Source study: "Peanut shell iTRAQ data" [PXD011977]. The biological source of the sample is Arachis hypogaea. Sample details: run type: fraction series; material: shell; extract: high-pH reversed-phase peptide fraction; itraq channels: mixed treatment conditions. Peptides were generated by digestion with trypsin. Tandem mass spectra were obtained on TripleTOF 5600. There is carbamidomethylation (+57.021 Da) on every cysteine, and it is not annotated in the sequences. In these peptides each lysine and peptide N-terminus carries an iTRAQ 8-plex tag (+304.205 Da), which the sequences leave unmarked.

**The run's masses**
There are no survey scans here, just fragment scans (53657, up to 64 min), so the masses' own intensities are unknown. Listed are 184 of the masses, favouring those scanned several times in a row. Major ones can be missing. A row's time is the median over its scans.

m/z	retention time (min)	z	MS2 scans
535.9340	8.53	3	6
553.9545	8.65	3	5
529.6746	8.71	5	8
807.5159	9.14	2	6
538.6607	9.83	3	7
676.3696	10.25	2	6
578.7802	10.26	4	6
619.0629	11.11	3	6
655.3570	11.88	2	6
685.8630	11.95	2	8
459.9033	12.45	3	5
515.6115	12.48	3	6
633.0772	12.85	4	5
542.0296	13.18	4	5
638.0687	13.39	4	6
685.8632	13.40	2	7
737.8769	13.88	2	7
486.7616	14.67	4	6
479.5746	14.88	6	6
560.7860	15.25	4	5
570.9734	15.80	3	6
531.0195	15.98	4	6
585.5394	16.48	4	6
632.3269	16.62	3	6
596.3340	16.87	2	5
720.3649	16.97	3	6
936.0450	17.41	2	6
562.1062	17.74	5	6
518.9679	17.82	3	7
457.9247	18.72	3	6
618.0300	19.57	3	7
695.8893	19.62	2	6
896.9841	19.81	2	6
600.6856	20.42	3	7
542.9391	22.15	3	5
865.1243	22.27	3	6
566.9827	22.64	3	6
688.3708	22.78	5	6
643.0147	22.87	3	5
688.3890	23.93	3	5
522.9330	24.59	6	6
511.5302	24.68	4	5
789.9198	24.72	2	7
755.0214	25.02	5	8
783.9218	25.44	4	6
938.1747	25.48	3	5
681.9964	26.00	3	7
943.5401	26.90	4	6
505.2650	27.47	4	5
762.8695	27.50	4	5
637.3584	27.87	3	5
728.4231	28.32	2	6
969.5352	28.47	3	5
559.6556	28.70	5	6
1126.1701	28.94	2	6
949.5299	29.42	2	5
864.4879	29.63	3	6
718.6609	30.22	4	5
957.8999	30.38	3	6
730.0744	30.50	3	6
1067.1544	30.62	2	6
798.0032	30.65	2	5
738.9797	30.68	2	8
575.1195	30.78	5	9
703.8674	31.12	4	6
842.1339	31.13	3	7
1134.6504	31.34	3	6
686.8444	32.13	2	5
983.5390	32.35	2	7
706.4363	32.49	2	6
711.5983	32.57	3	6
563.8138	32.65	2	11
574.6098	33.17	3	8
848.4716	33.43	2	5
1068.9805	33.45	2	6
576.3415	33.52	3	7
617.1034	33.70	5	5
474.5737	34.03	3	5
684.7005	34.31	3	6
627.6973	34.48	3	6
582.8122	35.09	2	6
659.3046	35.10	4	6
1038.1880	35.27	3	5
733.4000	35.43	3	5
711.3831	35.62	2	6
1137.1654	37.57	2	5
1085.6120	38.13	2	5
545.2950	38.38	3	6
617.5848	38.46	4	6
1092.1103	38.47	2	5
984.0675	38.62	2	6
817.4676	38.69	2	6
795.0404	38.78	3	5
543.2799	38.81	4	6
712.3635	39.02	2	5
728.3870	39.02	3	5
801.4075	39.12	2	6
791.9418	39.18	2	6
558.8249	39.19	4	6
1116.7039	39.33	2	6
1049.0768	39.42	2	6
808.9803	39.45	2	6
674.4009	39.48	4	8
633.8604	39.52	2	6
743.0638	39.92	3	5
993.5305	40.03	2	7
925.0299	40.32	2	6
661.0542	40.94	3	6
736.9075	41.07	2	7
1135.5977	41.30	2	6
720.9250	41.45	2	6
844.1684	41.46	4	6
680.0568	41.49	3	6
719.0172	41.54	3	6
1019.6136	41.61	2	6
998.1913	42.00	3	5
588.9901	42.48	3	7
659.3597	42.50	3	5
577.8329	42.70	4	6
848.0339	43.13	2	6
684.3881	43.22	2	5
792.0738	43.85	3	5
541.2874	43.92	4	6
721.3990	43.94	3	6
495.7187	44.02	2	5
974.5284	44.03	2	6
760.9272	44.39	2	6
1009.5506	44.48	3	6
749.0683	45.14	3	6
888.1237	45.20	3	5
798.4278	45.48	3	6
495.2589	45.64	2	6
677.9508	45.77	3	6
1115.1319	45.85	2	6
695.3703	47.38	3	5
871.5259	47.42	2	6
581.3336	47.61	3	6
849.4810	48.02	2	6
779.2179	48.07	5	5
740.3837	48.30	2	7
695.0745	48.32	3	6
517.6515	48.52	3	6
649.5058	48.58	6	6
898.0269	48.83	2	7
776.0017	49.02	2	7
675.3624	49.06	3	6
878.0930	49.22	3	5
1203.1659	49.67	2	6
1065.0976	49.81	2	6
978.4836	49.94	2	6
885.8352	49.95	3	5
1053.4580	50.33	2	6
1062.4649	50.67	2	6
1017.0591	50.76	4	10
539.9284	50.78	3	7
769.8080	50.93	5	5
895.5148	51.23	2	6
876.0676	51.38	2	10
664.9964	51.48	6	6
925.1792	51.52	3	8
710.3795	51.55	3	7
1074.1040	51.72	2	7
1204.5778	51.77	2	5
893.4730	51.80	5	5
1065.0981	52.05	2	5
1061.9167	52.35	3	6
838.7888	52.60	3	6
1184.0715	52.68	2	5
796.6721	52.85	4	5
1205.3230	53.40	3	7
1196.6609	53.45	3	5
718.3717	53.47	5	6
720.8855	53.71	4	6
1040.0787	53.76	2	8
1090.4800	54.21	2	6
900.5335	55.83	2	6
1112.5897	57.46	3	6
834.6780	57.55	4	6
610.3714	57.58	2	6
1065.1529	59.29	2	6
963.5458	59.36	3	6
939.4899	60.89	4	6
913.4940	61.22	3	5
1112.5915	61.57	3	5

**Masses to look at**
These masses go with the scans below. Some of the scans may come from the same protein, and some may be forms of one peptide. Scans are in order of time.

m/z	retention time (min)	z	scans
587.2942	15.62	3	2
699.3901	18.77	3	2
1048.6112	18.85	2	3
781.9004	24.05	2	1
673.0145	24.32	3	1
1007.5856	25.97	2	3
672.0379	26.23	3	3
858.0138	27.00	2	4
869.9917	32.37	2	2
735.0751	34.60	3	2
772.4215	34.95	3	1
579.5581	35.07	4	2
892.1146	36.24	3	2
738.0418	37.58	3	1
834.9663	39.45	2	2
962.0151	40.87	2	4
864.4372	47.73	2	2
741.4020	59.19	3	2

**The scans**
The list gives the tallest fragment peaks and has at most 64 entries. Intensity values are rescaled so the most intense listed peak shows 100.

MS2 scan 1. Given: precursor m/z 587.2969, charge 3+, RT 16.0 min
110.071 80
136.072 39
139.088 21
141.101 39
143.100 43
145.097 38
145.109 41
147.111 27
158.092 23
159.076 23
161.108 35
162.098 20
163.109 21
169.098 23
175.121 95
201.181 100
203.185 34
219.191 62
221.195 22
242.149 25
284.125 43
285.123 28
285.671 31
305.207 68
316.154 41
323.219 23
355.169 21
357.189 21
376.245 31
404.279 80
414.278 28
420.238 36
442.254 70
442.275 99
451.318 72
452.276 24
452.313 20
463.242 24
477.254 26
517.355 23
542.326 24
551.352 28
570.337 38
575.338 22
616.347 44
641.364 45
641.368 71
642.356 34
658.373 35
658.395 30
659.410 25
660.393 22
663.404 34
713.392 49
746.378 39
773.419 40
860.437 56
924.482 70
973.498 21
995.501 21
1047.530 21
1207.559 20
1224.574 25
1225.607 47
ID: VLGEDDNPSSPIGR - 0.90
From: TauD/TfdA-like domain-containing protein (Ahy_B08g094427, A0A444Y8W7)
Peak annotations: 158.092 is y1-NH3; 175.121 is y1; 404.279 is b1; 442.275 is y4; 616.347 is y6; 713.392 is y7; 1047.530 is b7

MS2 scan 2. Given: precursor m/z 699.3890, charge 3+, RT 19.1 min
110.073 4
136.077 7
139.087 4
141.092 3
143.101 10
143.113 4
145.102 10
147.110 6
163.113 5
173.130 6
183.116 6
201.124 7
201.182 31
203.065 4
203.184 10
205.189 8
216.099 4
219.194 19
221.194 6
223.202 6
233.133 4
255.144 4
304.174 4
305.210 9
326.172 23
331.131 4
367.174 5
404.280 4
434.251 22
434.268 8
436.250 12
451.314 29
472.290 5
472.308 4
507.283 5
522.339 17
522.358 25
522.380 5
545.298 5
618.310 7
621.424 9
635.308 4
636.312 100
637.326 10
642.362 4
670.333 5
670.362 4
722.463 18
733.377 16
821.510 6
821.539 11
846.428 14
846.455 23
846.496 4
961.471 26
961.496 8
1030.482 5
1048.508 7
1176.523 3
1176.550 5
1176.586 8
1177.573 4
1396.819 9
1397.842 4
ID: ESDPLDSQVVTVAK - 0.99
From: Peptidase M20 dimerisation domain-containing protein (Ahy_B09g095086, A0A444XDA0)
Peak annotations: 201.124 is internal-VT; 203.065 is internal-SD; 216.099 is internal-SQ; 305.210 is cleaved tag; 326.172 is internal-DPL; 434.251 is b1; 451.314 is y1; 522.358 is y2; 618.310 is b3-H2O; 621.424 is y3; 636.312 is b3; 722.463 is y4; 733.377 is b4; 821.539 is y5; 846.455 is b5; 961.471 is b6; 1030.482 is b7-H2O; 1048.508 is b7; 1176.586 is b8

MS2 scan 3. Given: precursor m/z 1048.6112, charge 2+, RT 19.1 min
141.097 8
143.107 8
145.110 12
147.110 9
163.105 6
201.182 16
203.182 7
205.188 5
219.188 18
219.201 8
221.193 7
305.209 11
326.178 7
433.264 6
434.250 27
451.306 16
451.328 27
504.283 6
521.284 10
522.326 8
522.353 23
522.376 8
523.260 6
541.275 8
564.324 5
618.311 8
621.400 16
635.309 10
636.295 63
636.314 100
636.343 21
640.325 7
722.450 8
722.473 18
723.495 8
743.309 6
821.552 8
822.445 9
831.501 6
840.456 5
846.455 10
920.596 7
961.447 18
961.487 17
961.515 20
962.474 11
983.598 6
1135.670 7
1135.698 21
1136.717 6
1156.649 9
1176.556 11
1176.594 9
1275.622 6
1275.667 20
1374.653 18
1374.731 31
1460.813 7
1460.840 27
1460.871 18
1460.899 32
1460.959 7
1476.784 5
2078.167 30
The same neutral mass as scan 2, in a different charge state and at about the same time. Recurring here: that scan's b1, b3, b5, b6, y2, y4 and y5.
ID: ESDPLDSQVVTVAK - 0.99
From: Peptidase M20 dimerisation domain-containing protein (Ahy_B09g095086, A0A444XDA0)
Peak annotations: 434.250 is b1; 521.284 is b2; 522.353 is y2; 618.311 is b3-H2O; 636.314 is b3; 640.325 is internal-PLDSQV; 722.473 is y4; 821.552 is y5; 846.455 is b5; 920.596 is y6; 961.487 is b6; 1135.698 is y8; 1176.556 is b8; 1275.622 is b9; 1374.731 is b10; 1460.871 is y11

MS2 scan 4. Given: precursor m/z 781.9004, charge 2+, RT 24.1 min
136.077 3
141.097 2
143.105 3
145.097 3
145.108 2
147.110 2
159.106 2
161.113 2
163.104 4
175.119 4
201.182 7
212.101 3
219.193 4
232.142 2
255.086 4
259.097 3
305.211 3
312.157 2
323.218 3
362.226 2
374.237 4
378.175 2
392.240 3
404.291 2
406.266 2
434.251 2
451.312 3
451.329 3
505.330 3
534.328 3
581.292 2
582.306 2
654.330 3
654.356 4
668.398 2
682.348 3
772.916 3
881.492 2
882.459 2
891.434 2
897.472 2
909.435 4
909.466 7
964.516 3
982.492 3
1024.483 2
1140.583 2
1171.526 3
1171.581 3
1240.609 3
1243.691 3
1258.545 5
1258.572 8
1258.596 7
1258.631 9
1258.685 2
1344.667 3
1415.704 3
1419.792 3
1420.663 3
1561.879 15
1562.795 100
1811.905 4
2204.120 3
ID: SFDQVTWYGR - 0.90
From: beta-galactosidase (Ahy_B08g090863, A0A444Y0S2)
Peak annotations: 136.077 is imm Y; 175.119 is y1; 232.142 is y2; 305.211 is cleaved tag; 378.175 is y3-NH3; 392.240 is b1; 581.292 is y4; 654.330 is b3; 891.434 is y7-H2O; 909.466 is y7; 964.516 is b6-H2O; 1024.483 is y8; 1562.795 is precursor

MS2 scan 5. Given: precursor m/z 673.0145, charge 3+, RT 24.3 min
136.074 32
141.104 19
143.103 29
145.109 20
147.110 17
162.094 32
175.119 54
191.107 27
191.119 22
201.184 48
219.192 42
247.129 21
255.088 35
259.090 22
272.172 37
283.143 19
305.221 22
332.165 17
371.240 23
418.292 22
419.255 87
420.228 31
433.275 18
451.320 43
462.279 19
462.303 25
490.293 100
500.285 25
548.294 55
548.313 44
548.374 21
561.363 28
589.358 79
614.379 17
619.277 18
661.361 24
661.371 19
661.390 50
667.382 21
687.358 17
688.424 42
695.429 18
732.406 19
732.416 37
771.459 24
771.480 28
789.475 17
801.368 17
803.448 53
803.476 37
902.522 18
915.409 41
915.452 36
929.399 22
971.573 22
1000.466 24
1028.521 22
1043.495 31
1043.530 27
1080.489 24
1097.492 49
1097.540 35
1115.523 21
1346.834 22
ID: DQLAAVSLNDADEVPR - 0.99
From: asparagine--tRNA ligase (Ahy_B03g064722, A0A445A062)
Peak annotations: 175.119 is y1; 272.172 is y2; 371.240 is y3; 500.285 is y4; 548.294 is b2; 661.390 is b3; 732.416 is b4; 801.368 is y7; 803.448 is b5; 902.522 is b6; 915.409 is y8; 1028.521 is y9; 1097.540 is y10-H2O; 1115.523 is y10

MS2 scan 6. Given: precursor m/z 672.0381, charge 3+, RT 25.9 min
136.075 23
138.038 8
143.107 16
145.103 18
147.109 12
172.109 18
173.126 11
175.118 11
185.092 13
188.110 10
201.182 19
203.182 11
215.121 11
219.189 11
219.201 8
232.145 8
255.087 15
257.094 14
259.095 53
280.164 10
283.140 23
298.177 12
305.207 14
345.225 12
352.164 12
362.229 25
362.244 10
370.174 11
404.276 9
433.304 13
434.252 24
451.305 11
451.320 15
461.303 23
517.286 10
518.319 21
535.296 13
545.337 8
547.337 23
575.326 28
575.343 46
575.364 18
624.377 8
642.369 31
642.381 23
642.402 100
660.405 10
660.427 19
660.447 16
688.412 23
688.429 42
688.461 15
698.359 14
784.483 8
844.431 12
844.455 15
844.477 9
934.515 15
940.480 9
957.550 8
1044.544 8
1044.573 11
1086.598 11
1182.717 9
ID: GVGGLPGQSLSDPSIIGR - 0.50; GVGGLPGQSLSDPSLIGR - 0.50
These differ only by I and L, which have the same mass.
From: RRM domain-containing protein (Ahy_B05g073855, A0A444YX85)
Peak annotations, taking the likeliest candidate: 175.118 is y1; 232.145 is y2; 280.164 is internal-PSI-H2O; 283.140 is internal-PGQ; 298.177 is internal-PSI; 345.225 is y3; 362.229 is b1; 370.174 is internal-PGQS; 433.304 is a2; 461.303 is b2; 518.319 is b3; 545.337 is y5; 575.343 is b4; 624.377 is y6-H2O; 642.402 is y6; 688.429 is b5; 844.455 is y8; 957.550 is y9; 1044.573 is y10

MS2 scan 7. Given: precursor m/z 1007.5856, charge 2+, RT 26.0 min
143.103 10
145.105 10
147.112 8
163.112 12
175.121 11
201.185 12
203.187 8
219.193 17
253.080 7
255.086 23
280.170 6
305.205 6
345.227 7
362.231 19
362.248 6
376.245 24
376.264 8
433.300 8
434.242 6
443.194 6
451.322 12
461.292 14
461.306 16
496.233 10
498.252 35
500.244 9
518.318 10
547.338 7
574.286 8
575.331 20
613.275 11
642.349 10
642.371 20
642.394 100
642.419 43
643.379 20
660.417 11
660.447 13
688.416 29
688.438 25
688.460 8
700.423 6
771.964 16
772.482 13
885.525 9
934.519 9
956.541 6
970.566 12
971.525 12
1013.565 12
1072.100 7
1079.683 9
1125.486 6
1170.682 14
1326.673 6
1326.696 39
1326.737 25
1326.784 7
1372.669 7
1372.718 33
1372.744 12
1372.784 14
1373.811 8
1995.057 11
ID: GVGGLPGQSLSDPSIIGR - 0.50; GVGGLPGQSLSDPSLIGR - 0.50
These differ only by I and L, which have the same mass.
From: RRM domain-containing protein (Ahy_B05g073855, A0A444YX85)
Peak annotations, taking the likeliest candidate: 175.121 is y1; 345.227 is y3; 362.231 is b1; 433.300 is a2; 461.306 is b2; 518.318 is b3; 642.394 is y6; 688.438 is b5; 970.566 is b8; 1170.682 is b10; 1326.696 is y13; 1372.744 is b12

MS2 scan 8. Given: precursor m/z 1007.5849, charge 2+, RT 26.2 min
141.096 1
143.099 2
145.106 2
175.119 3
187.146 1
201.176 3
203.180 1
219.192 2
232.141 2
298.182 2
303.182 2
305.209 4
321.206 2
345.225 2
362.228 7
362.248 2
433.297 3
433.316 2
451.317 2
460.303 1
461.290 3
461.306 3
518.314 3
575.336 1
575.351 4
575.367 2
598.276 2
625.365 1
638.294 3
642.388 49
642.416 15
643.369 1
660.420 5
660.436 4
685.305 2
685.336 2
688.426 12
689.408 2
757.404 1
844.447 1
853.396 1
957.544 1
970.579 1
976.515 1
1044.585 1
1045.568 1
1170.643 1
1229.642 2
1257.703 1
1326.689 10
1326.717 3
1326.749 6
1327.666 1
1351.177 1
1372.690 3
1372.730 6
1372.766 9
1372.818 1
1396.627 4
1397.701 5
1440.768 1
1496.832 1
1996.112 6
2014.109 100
ID: GVGGLPGQSLSDPSIIGR - 0.50; GVGGLPGQSLSDPSLIGR - 0.50
These differ only by I and L, which have the same mass.
From: RRM domain-containing protein (Ahy_B05g073855, A0A444YX85)
Peak annotations, taking the likeliest candidate: 175.119 is y1; 232.141 is y2; 345.225 is y3; 362.228 is b1; 433.316 is a2; 461.306 is b2; 518.314 is b3; 575.351 is b4; 625.365 is y6-NH3; 642.388 is y6; 660.436 is a5; 688.426 is b5; 844.447 is y8; 957.544 is y9; 970.579 is b8; 1044.585 is y10; 1229.642 is y12; 1257.703 is b11; 1326.689 is y13; 1372.730 is b12; 1496.832 is y15; 2014.109 is precursor

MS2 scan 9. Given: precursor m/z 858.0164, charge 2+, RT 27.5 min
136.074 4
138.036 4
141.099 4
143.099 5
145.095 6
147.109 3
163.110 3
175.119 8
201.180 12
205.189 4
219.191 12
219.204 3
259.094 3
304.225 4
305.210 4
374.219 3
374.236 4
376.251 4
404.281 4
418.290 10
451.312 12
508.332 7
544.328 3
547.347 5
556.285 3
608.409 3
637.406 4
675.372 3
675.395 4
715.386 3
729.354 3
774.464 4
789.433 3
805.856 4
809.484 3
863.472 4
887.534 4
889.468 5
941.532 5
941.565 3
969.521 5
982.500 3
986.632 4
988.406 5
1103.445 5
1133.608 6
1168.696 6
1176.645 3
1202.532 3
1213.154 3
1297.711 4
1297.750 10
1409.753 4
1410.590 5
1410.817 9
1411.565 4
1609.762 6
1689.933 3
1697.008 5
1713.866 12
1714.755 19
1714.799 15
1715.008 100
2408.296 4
ID: IEQVIVGQAAVQR - 0.90
From: Peptidase M20 dimerisation domain-containing protein (Ahy_B09g095086, A0A444XDA0)
Peak annotations: 175.119 is y1; 305.210 is cleaved tag; 418.290 is b1; 544.328 is y5; 547.347 is b2; 675.395 is b3; 774.464 is b4; 887.534 is b5; 941.565 is y9; 986.632 is b6; 1168.696 is y11; 1297.711 is y12; 1715.008 is precursor

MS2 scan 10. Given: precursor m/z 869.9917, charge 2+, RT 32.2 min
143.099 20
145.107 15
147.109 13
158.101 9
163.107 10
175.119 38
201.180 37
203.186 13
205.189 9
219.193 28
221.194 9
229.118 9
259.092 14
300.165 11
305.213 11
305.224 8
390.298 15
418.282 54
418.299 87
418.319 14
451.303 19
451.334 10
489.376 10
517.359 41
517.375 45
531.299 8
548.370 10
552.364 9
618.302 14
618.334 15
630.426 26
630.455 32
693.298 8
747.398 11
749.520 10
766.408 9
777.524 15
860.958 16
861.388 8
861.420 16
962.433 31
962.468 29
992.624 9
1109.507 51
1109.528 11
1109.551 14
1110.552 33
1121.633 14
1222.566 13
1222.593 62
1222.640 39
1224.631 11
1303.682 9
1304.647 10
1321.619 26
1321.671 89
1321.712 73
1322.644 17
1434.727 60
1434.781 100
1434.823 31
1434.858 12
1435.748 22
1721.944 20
ID: LVIFTNESNIER - 0.99
From: PARP-type domain-containing protein (Ahy_B03g066296, A0A445A3N7)
Peak annotations: 175.119 is y1; 305.213 is cleaved tag; 390.298 is a1; 418.299 is b1; 489.376 is a2; 517.359 is b2; 531.299 is y4; 618.334 is y5; 630.455 is b3; 777.524 is b4; 861.420 is y7; 962.468 is y8; 992.624 is b6; 1109.528 is y9; 1121.633 is b7; 1222.593 is y10; 1303.682 is y11-H2O; 1304.647 is y11-NH3; 1321.671 is y11

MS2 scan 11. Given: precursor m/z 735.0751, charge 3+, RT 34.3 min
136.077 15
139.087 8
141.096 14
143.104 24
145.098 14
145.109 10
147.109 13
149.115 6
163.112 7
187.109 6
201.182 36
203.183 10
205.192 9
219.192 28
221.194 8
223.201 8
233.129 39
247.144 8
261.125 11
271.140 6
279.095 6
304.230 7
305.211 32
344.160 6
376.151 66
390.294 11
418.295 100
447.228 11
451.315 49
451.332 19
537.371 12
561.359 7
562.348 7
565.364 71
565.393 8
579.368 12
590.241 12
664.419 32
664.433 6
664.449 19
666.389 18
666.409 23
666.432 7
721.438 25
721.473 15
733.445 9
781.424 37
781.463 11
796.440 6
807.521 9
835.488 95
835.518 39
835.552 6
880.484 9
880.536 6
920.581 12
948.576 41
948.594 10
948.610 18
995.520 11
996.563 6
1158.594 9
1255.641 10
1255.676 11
ID: IFVGNLPYDVDSQK - 0.99
From: galactinol--sucrose galactosyltransferase (Ahy_B03g068695, A0A445AAQ5)
Peak annotations: 136.077 is imm Y; 247.144 is internal-FV; 271.140 is internal-VGN; 279.095 is internal-YD; 305.211 is cleaved tag; 390.294 is a1; 418.295 is b1; 451.315 is y1; 537.371 is a2; 561.359 is y2-H2O; 562.348 is y2-NH3; 565.364 is b2; 579.368 is y2; 590.241 is internal-PYDVD; 664.433 is b3; 666.409 is y3; 721.438 is b4; 781.424 is y4; 835.488 is b5; 880.484 is y5; 920.581 is a6; 948.576 is b6; 995.520 is y6; 1158.594 is y7; 1255.641 is y8

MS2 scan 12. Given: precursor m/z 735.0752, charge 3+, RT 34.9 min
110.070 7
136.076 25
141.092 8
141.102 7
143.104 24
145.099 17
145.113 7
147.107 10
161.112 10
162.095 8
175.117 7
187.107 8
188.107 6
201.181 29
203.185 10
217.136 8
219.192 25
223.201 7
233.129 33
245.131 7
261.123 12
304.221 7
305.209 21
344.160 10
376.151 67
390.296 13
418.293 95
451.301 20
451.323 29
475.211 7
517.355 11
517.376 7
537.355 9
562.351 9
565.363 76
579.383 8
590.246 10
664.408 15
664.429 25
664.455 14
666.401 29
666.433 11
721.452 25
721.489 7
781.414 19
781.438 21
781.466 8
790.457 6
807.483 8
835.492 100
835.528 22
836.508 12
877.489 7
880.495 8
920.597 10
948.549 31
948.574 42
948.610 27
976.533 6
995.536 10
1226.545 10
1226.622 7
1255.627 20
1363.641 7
Same precursor as scan 11. Shared peaks include that scan's b5, b6, y1, y3, y4, y5, y6 and y8.
ID: IFVGNLPYDVDSQK - 0.99
From: galactinol--sucrose galactosyltransferase (Ahy_B03g068695, A0A445AAQ5)
Peak annotations: 136.076 is imm Y; 233.129 is internal-PY-CO; 261.123 is internal-PY; 305.209 is cleaved tag; 376.151 is internal-PYD; 390.296 is a1; 418.293 is b1; 451.323 is y1; 562.351 is y2-NH3; 565.363 is b2; 579.383 is y2; 590.246 is internal-PYDVD; 664.429 is b3; 666.401 is y3; 721.452 is b4; 781.438 is y4; 835.492 is b5; 880.495 is y5; 948.574 is b6; 995.536 is y6; 1255.627 is y8

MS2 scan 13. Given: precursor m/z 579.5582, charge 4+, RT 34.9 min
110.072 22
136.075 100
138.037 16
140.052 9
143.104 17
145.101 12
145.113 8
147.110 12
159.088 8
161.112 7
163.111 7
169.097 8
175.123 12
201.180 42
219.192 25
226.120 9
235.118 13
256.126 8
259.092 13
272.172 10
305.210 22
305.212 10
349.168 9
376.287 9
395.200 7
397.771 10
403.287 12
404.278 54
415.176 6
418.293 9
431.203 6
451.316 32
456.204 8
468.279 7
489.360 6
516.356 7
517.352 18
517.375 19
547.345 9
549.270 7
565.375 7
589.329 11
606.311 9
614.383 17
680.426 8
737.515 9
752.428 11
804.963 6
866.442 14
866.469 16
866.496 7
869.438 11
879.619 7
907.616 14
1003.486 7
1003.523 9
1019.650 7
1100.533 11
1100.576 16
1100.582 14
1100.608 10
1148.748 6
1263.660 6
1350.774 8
ID: VLYSSVVYPHNYGFIPR - 0.90
From: inorganic diphosphatase (Ahy_B06g082007, A0A444YMT7)
Peak annotations: 110.072 is imm H; 136.075 is imm Y; 272.172 is y2; 305.212 is cleaved tag; 376.287 is a1; 404.278 is b1; 680.426 is b3; 866.442 is y7; 1003.523 is y8; 1100.576 is y9

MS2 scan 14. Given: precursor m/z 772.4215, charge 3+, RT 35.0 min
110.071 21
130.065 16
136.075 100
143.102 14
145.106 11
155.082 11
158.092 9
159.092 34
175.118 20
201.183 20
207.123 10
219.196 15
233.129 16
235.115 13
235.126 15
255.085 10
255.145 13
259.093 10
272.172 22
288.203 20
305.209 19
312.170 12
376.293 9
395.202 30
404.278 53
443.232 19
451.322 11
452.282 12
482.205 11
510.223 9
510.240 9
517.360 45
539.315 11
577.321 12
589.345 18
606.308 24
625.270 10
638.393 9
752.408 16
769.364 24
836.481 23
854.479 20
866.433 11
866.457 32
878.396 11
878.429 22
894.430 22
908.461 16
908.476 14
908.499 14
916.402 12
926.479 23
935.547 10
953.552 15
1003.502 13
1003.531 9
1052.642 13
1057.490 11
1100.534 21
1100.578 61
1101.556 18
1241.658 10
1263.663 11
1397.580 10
Same neutral mass as scan 13, in a different charge state and at about the same time. Shared peaks include scan 13's b1, y2, y7, y8 and y9.
ID: VLYSSVVYPHNYGFIPR - 0.99
From: inorganic diphosphatase (Ahy_B06g082007, A0A444YMT7)
Peak annotations: 110.071 is imm H; 136.075 is imm Y; 158.092 is y1-NH3; 175.118 is y1; 255.145 is y2-NH3; 272.172 is y2; 305.209 is cleaved tag; 376.293 is a1; 404.278 is b1; 517.360 is b2; 589.345 is y5; 752.408 is y6; 836.481 is b5-H2O; 854.479 is b5; 866.457 is y7; 935.547 is b6-H2O; 953.552 is b6; 1003.502 is y8; 1052.642 is b7; 1100.578 is y9

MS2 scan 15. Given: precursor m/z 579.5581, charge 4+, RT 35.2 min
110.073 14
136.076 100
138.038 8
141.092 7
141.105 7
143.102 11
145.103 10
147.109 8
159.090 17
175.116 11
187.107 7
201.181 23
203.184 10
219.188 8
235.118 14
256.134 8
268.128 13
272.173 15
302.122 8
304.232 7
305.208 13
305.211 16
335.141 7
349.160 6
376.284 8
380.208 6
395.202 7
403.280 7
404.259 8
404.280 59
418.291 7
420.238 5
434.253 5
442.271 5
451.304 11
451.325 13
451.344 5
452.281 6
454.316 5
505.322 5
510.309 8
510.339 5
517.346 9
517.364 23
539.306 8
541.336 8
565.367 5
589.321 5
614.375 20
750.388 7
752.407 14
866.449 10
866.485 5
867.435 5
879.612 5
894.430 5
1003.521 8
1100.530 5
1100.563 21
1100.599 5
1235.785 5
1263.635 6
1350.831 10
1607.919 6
The same precursor as scan 13 and at about the same time. Shared peaks include scan 13's b1, y2, y7, y8 and y9.
ID: VLYSSVVYPHNYGFIPR - 0.99
From: inorganic diphosphatase (Ahy_B06g082007, A0A444YMT7)
Peak annotations: 110.073 is imm H; 136.076 is imm Y; 175.116 is y1; 187.107 is internal-SV; 235.118 is internal-PH; 272.173 is y2; 305.211 is cleaved tag; 349.160 is internal-PHN; 376.284 is a1; 404.280 is b1; 517.364 is b2; 752.407 is y6; 866.449 is y7; 1003.521 is y8; 1100.563 is y9; 1263.635 is y10

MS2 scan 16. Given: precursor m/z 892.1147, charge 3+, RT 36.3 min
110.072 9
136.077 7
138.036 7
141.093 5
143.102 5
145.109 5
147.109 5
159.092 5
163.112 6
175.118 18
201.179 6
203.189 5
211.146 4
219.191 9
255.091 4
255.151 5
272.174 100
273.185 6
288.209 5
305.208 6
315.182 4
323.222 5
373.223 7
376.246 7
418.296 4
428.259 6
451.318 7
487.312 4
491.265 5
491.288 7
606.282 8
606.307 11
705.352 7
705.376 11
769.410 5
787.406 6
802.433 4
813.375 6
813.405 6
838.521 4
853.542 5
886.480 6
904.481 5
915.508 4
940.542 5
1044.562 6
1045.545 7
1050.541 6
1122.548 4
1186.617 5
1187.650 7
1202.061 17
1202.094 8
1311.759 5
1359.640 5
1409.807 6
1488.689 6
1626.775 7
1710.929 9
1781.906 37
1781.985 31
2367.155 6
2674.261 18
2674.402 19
ID: ADDVPIEWEEHYVGTEIDPR - 0.99
From: Isopropylmalate dehydrogenase-like domain-containing protein (Ahy_A07g036075, A0A445CF62)
Peak annotations: 110.072 is imm H; 136.077 is imm Y; 159.092 is imm W; 175.118 is y1; 255.151 is y2-NH3; 272.174 is y2; 376.246 is b1; 491.288 is b2; 606.307 is b3; 705.376 is b4; 787.406 is y7; 802.433 is b5; 813.405 is b11(2+); 886.480 is y8; 915.508 is b6; 1044.562 is b7; 1202.061 is b18(2+); 1488.689 is b10

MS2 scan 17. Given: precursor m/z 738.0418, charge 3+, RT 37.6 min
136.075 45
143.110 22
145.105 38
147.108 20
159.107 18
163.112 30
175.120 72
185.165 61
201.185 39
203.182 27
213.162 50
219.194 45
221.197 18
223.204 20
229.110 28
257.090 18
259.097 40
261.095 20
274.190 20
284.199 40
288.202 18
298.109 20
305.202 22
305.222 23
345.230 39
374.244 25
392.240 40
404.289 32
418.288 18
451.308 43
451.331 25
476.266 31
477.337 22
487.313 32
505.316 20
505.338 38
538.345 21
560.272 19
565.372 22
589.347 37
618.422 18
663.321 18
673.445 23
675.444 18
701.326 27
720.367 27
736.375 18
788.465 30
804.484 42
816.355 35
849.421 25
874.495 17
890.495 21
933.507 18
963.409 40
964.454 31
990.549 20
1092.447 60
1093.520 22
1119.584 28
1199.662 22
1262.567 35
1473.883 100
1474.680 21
ID: SILGEEGEEDEMLMAVR - 0.99
From: Protein kinase domain-containing protein (Ahy_Scaffold8g108531, A0A444WNE7)
Peak annotations: 175.120 is y1; 274.190 is y2; 284.199 is internal-ILG; 345.230 is y3; 392.240 is b1; 476.266 is y4; 477.337 is a2; 487.313 is b2-H2O; 505.338 is b2; 589.347 is y5; 618.422 is b3; 675.444 is b4; 804.484 is b5; 849.421 is y7; 933.507 is b6; 964.454 is y8; 990.549 is b7; 1093.520 is y9; 1119.584 is b8; 1262.567 is y11-NH3; 1474.680 is b11-H2O

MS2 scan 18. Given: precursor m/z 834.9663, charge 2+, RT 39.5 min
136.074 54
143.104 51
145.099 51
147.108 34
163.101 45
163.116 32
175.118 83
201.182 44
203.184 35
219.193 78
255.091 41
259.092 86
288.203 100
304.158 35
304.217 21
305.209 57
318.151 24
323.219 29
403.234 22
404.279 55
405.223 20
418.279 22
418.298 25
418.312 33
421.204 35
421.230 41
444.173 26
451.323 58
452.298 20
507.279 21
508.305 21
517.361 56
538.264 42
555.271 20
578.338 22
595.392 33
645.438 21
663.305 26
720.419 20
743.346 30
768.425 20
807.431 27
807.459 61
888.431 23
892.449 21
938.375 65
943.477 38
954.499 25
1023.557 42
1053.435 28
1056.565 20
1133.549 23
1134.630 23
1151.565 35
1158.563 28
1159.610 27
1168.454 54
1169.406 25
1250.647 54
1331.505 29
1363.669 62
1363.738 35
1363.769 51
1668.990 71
ID: no confident match

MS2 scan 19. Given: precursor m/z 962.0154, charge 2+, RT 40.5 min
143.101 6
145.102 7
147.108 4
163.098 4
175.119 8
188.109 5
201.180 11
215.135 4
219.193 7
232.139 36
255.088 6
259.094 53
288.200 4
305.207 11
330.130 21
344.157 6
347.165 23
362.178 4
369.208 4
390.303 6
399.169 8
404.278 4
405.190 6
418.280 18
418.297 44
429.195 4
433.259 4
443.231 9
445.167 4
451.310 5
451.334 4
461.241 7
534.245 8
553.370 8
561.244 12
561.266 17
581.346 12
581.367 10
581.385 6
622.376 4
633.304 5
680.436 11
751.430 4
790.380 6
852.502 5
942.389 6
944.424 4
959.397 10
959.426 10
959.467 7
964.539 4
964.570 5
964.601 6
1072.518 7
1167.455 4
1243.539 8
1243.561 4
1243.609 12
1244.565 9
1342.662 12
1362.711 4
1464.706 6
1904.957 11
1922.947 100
ID: IYVGNLPWDVDN[Deamidated]GR - 0.90
From: galactinol--sucrose galactosyltransferase (Ahy_B03g068695, A0A445AAQ5)
Peak annotations: 175.119 is y1; 232.139 is y2; 330.130 is internal-DVD; 347.165 is y3; 390.303 is a1; 399.169 is internal-PWD; 418.297 is b1; 445.167 is y4-NH3; 553.370 is a2; 561.266 is y5; 581.367 is b2; 680.436 is b3; 942.389 is y8-NH3; 959.426 is y8; 964.570 is b6; 1072.518 is y9; 1243.561 is y11; 1342.662 is y12; 1362.711 is b9

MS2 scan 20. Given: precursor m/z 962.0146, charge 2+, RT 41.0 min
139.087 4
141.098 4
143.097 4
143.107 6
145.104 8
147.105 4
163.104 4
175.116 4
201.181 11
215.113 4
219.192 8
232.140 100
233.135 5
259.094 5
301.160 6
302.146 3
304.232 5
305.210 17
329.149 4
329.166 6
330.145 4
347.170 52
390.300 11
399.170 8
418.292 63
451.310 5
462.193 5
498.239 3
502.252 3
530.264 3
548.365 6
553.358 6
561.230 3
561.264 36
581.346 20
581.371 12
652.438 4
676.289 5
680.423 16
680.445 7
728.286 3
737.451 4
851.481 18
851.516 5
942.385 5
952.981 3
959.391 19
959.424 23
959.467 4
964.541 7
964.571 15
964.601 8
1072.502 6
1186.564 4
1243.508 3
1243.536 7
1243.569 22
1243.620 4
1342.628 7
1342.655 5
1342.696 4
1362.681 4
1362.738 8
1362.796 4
Same precursor as scan 19 and at about the same time. Recurring here: that scan's b9, y1, y2, y3, y5, y8, y9 and y11.
ID: IYVGNLPWDVDN[Deamidated]GR - 0.90
From: galactinol--sucrose galactosyltransferase (Ahy_B03g068695, A0A445AAQ5)
Peak annotations: 175.116 is y1; 215.113 is y2-NH3; 232.140 is y2; 305.210 is cleaved tag; 330.145 is y3-NH3; 347.170 is y3; 390.300 is a1; 418.292 is b1; 462.193 is y4; 553.358 is a2; 561.264 is y5; 581.371 is b2; 652.438 is a3; 676.289 is y6; 680.423 is b3; 728.286 is internal-PWDVDN[Deamidated]; 737.451 is b4; 851.481 is b5; 942.385 is y8-NH3; 952.981 is precursor-H2O(2+); 959.424 is y8; 964.571 is b6; 1072.502 is y9; 1186.564 is y10; 1243.569 is y11; 1342.628 is y12; 1362.738 is b9

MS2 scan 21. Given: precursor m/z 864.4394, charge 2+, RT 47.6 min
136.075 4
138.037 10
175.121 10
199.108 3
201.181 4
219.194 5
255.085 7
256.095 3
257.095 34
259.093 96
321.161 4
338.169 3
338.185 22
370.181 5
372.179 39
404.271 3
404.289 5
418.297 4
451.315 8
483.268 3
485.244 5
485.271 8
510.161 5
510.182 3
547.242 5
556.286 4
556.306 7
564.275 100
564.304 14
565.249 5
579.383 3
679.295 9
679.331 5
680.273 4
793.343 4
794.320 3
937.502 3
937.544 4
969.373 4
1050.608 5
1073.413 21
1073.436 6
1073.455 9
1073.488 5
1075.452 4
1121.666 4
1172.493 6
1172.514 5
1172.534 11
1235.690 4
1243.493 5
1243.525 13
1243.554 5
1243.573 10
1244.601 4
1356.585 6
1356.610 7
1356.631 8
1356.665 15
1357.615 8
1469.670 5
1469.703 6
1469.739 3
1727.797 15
ID: IIAVCADDPEYR at M+2 - 0.98
From: inorganic diphosphatase (Ahy_B06g082007, A0A444YMT7)
Peak annotations: 136.075 is imm Y; 175.121 is y1; 321.161 is y2-NH3; 338.185 is y2; 418.297 is b1; 547.242 is y4-NH3; 564.275 is y4; 679.295 is y5; 794.320 is y6

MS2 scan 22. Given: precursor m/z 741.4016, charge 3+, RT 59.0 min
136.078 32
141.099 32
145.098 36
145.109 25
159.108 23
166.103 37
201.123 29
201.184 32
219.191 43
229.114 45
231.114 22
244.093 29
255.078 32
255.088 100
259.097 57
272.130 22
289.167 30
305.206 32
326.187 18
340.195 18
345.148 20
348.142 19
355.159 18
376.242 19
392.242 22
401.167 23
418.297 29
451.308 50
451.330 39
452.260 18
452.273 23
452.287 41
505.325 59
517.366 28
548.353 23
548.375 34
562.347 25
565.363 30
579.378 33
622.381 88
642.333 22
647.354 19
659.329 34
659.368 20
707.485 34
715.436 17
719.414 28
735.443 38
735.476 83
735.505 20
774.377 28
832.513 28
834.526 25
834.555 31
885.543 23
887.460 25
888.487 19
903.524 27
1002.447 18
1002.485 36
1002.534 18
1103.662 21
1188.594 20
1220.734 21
ID: FIGLVEASVDLDQLENR - 0.99
From: DNA mismatch repair protein MSH2 (Ahy_A01g000331, A0A445EK53)
Peak annotations: 289.167 is y2; 452.287 is b1; 565.363 is b2; 622.381 is b3; 642.333 is y5-NH3; 735.476 is b4; 774.377 is y6; 834.526 is b5; 887.460 is y7; 1002.485 is y8; 1103.662 is b8-H2O; 1188.594 is y10; 1220.734 is b9

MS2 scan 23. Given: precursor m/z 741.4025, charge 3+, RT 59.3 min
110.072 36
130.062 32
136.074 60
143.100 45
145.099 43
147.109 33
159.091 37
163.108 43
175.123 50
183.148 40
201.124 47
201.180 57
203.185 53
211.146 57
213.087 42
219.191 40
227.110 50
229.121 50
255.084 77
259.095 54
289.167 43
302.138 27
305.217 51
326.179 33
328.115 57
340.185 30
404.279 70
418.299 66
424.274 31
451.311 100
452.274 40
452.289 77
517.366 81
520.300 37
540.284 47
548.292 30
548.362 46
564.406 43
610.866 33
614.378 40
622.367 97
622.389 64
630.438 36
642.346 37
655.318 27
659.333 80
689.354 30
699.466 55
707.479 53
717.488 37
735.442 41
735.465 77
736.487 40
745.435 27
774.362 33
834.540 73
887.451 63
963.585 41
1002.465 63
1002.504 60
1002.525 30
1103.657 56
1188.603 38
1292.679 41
The same precursor as scan 22 and at about the same time. Recurring here: that scan's b3, b4, b5, y2, y6, y7, y8 and y10.
ID: FIGLVEASVDLDQLENR - 0.99
From: DNA mismatch repair protein MSH2 (Ahy_A01g000331, A0A445EK53)
Peak annotations: 289.167 is y2; 452.274 is b1; 622.389 is b3; 707.479 is a4; 735.465 is b4; 774.362 is y6; 834.540 is b5; 887.451 is y7; 963.585 is b6; 1002.504 is y8; 1103.657 is b8-H2O; 1188.603 is y10

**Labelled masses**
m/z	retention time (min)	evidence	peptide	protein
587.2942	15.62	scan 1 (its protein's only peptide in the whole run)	VLGEDDNPSSPIGR	TauD/TfdA-like domain-containing protein (A0A444Y8W7) (rests on one peptide)
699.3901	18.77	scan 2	ESDPLDSQVVTVAK	Peptidase M20 dimerisation domain-containing protein (A0A444XDA0)
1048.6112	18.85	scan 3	ESDPLDSQVVTVAK	Peptidase M20 dimerisation domain-containing protein (A0A444XDA0)
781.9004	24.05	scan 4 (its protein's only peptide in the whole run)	SFDQVTWYGR	beta-galactosidase (A0A444Y0S2) (rests on one peptide)
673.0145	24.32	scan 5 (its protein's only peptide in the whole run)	DQLAAVSLNDADEVPR	asparagine--tRNA ligase (A0A445A062) (rests on one peptide)
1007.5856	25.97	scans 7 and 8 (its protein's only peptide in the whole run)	GVGGLPGQSLSDPSIIGR (I or L uncertain)	RRM domain-containing protein (A0A444YX85) (rests on one peptide)
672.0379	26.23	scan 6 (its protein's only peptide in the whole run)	GVGGLPGQSLSDPSIIGR (I or L uncertain)	RRM domain-containing protein (A0A444YX85) (rests on one peptide)
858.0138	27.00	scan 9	IEQVIVGQAAVQR	Peptidase M20 dimerisation domain-containing protein (A0A444XDA0)
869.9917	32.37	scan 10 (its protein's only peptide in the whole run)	LVIFTNESNIER	PARP-type domain-containing protein (A0A445A3N7) (rests on one peptide)
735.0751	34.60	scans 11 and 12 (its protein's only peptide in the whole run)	IFVGNLPYDVDSQK	galactinol--sucrose galactosyltransferase (A0A445AAQ5) (rests on one peptide)
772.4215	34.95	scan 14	VLYSSVVYPHNYGFIPR	inorganic diphosphatase (A0A444YMT7)
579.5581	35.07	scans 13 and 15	VLYSSVVYPHNYGFIPR	inorganic diphosphatase (A0A444YMT7)
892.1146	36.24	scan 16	ADDVPIEWEEHYVGTEIDPR	Isopropylmalate dehydrogenase-like domain-containing protein (A0A445CF62)
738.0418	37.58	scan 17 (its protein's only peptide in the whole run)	SILGEEGEEDEMLMAVR	Protein kinase domain-containing protein (A0A444WNE7) (rests on one peptide)
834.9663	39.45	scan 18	no label	-
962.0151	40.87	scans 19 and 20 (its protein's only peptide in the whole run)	IYVGNLPWDVDN[Deamidated]GR	galactinol--sucrose galactosyltransferase (A0A445AAQ5) (rests on one peptide)
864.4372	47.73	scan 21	IIAVCADDPEYR at M+2	inorganic diphosphatase (A0A444YMT7)
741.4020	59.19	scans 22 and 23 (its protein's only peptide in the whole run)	FIGLVEASVDLDQLENR	DNA mismatch repair protein MSH2 (A0A445EK53) (rests on one peptide)

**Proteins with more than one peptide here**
- Scans 2, 3 and 9: 2 peptides of Peptidase M20 dimerisation domain-containing protein (Ahy_B09g095086, A0A444XDA0). These scans cover residues 291-304 and 339-351 of its 476 residues.
- Scans 11, 12, 19 and 20: 2 peptides of galactinol--sucrose galactosyltransferase (Ahy_B03g068695, A0A445AAQ5). These scans cover residues 919-932 and 1013-1026 of its 1095 residues.
- Scans 13, 14, 15 and 21: 2 peptides of inorganic diphosphatase (Ahy_B06g082007, A0A444YMT7). These scans cover residues 152-168 and 213-224 of its 290 residues.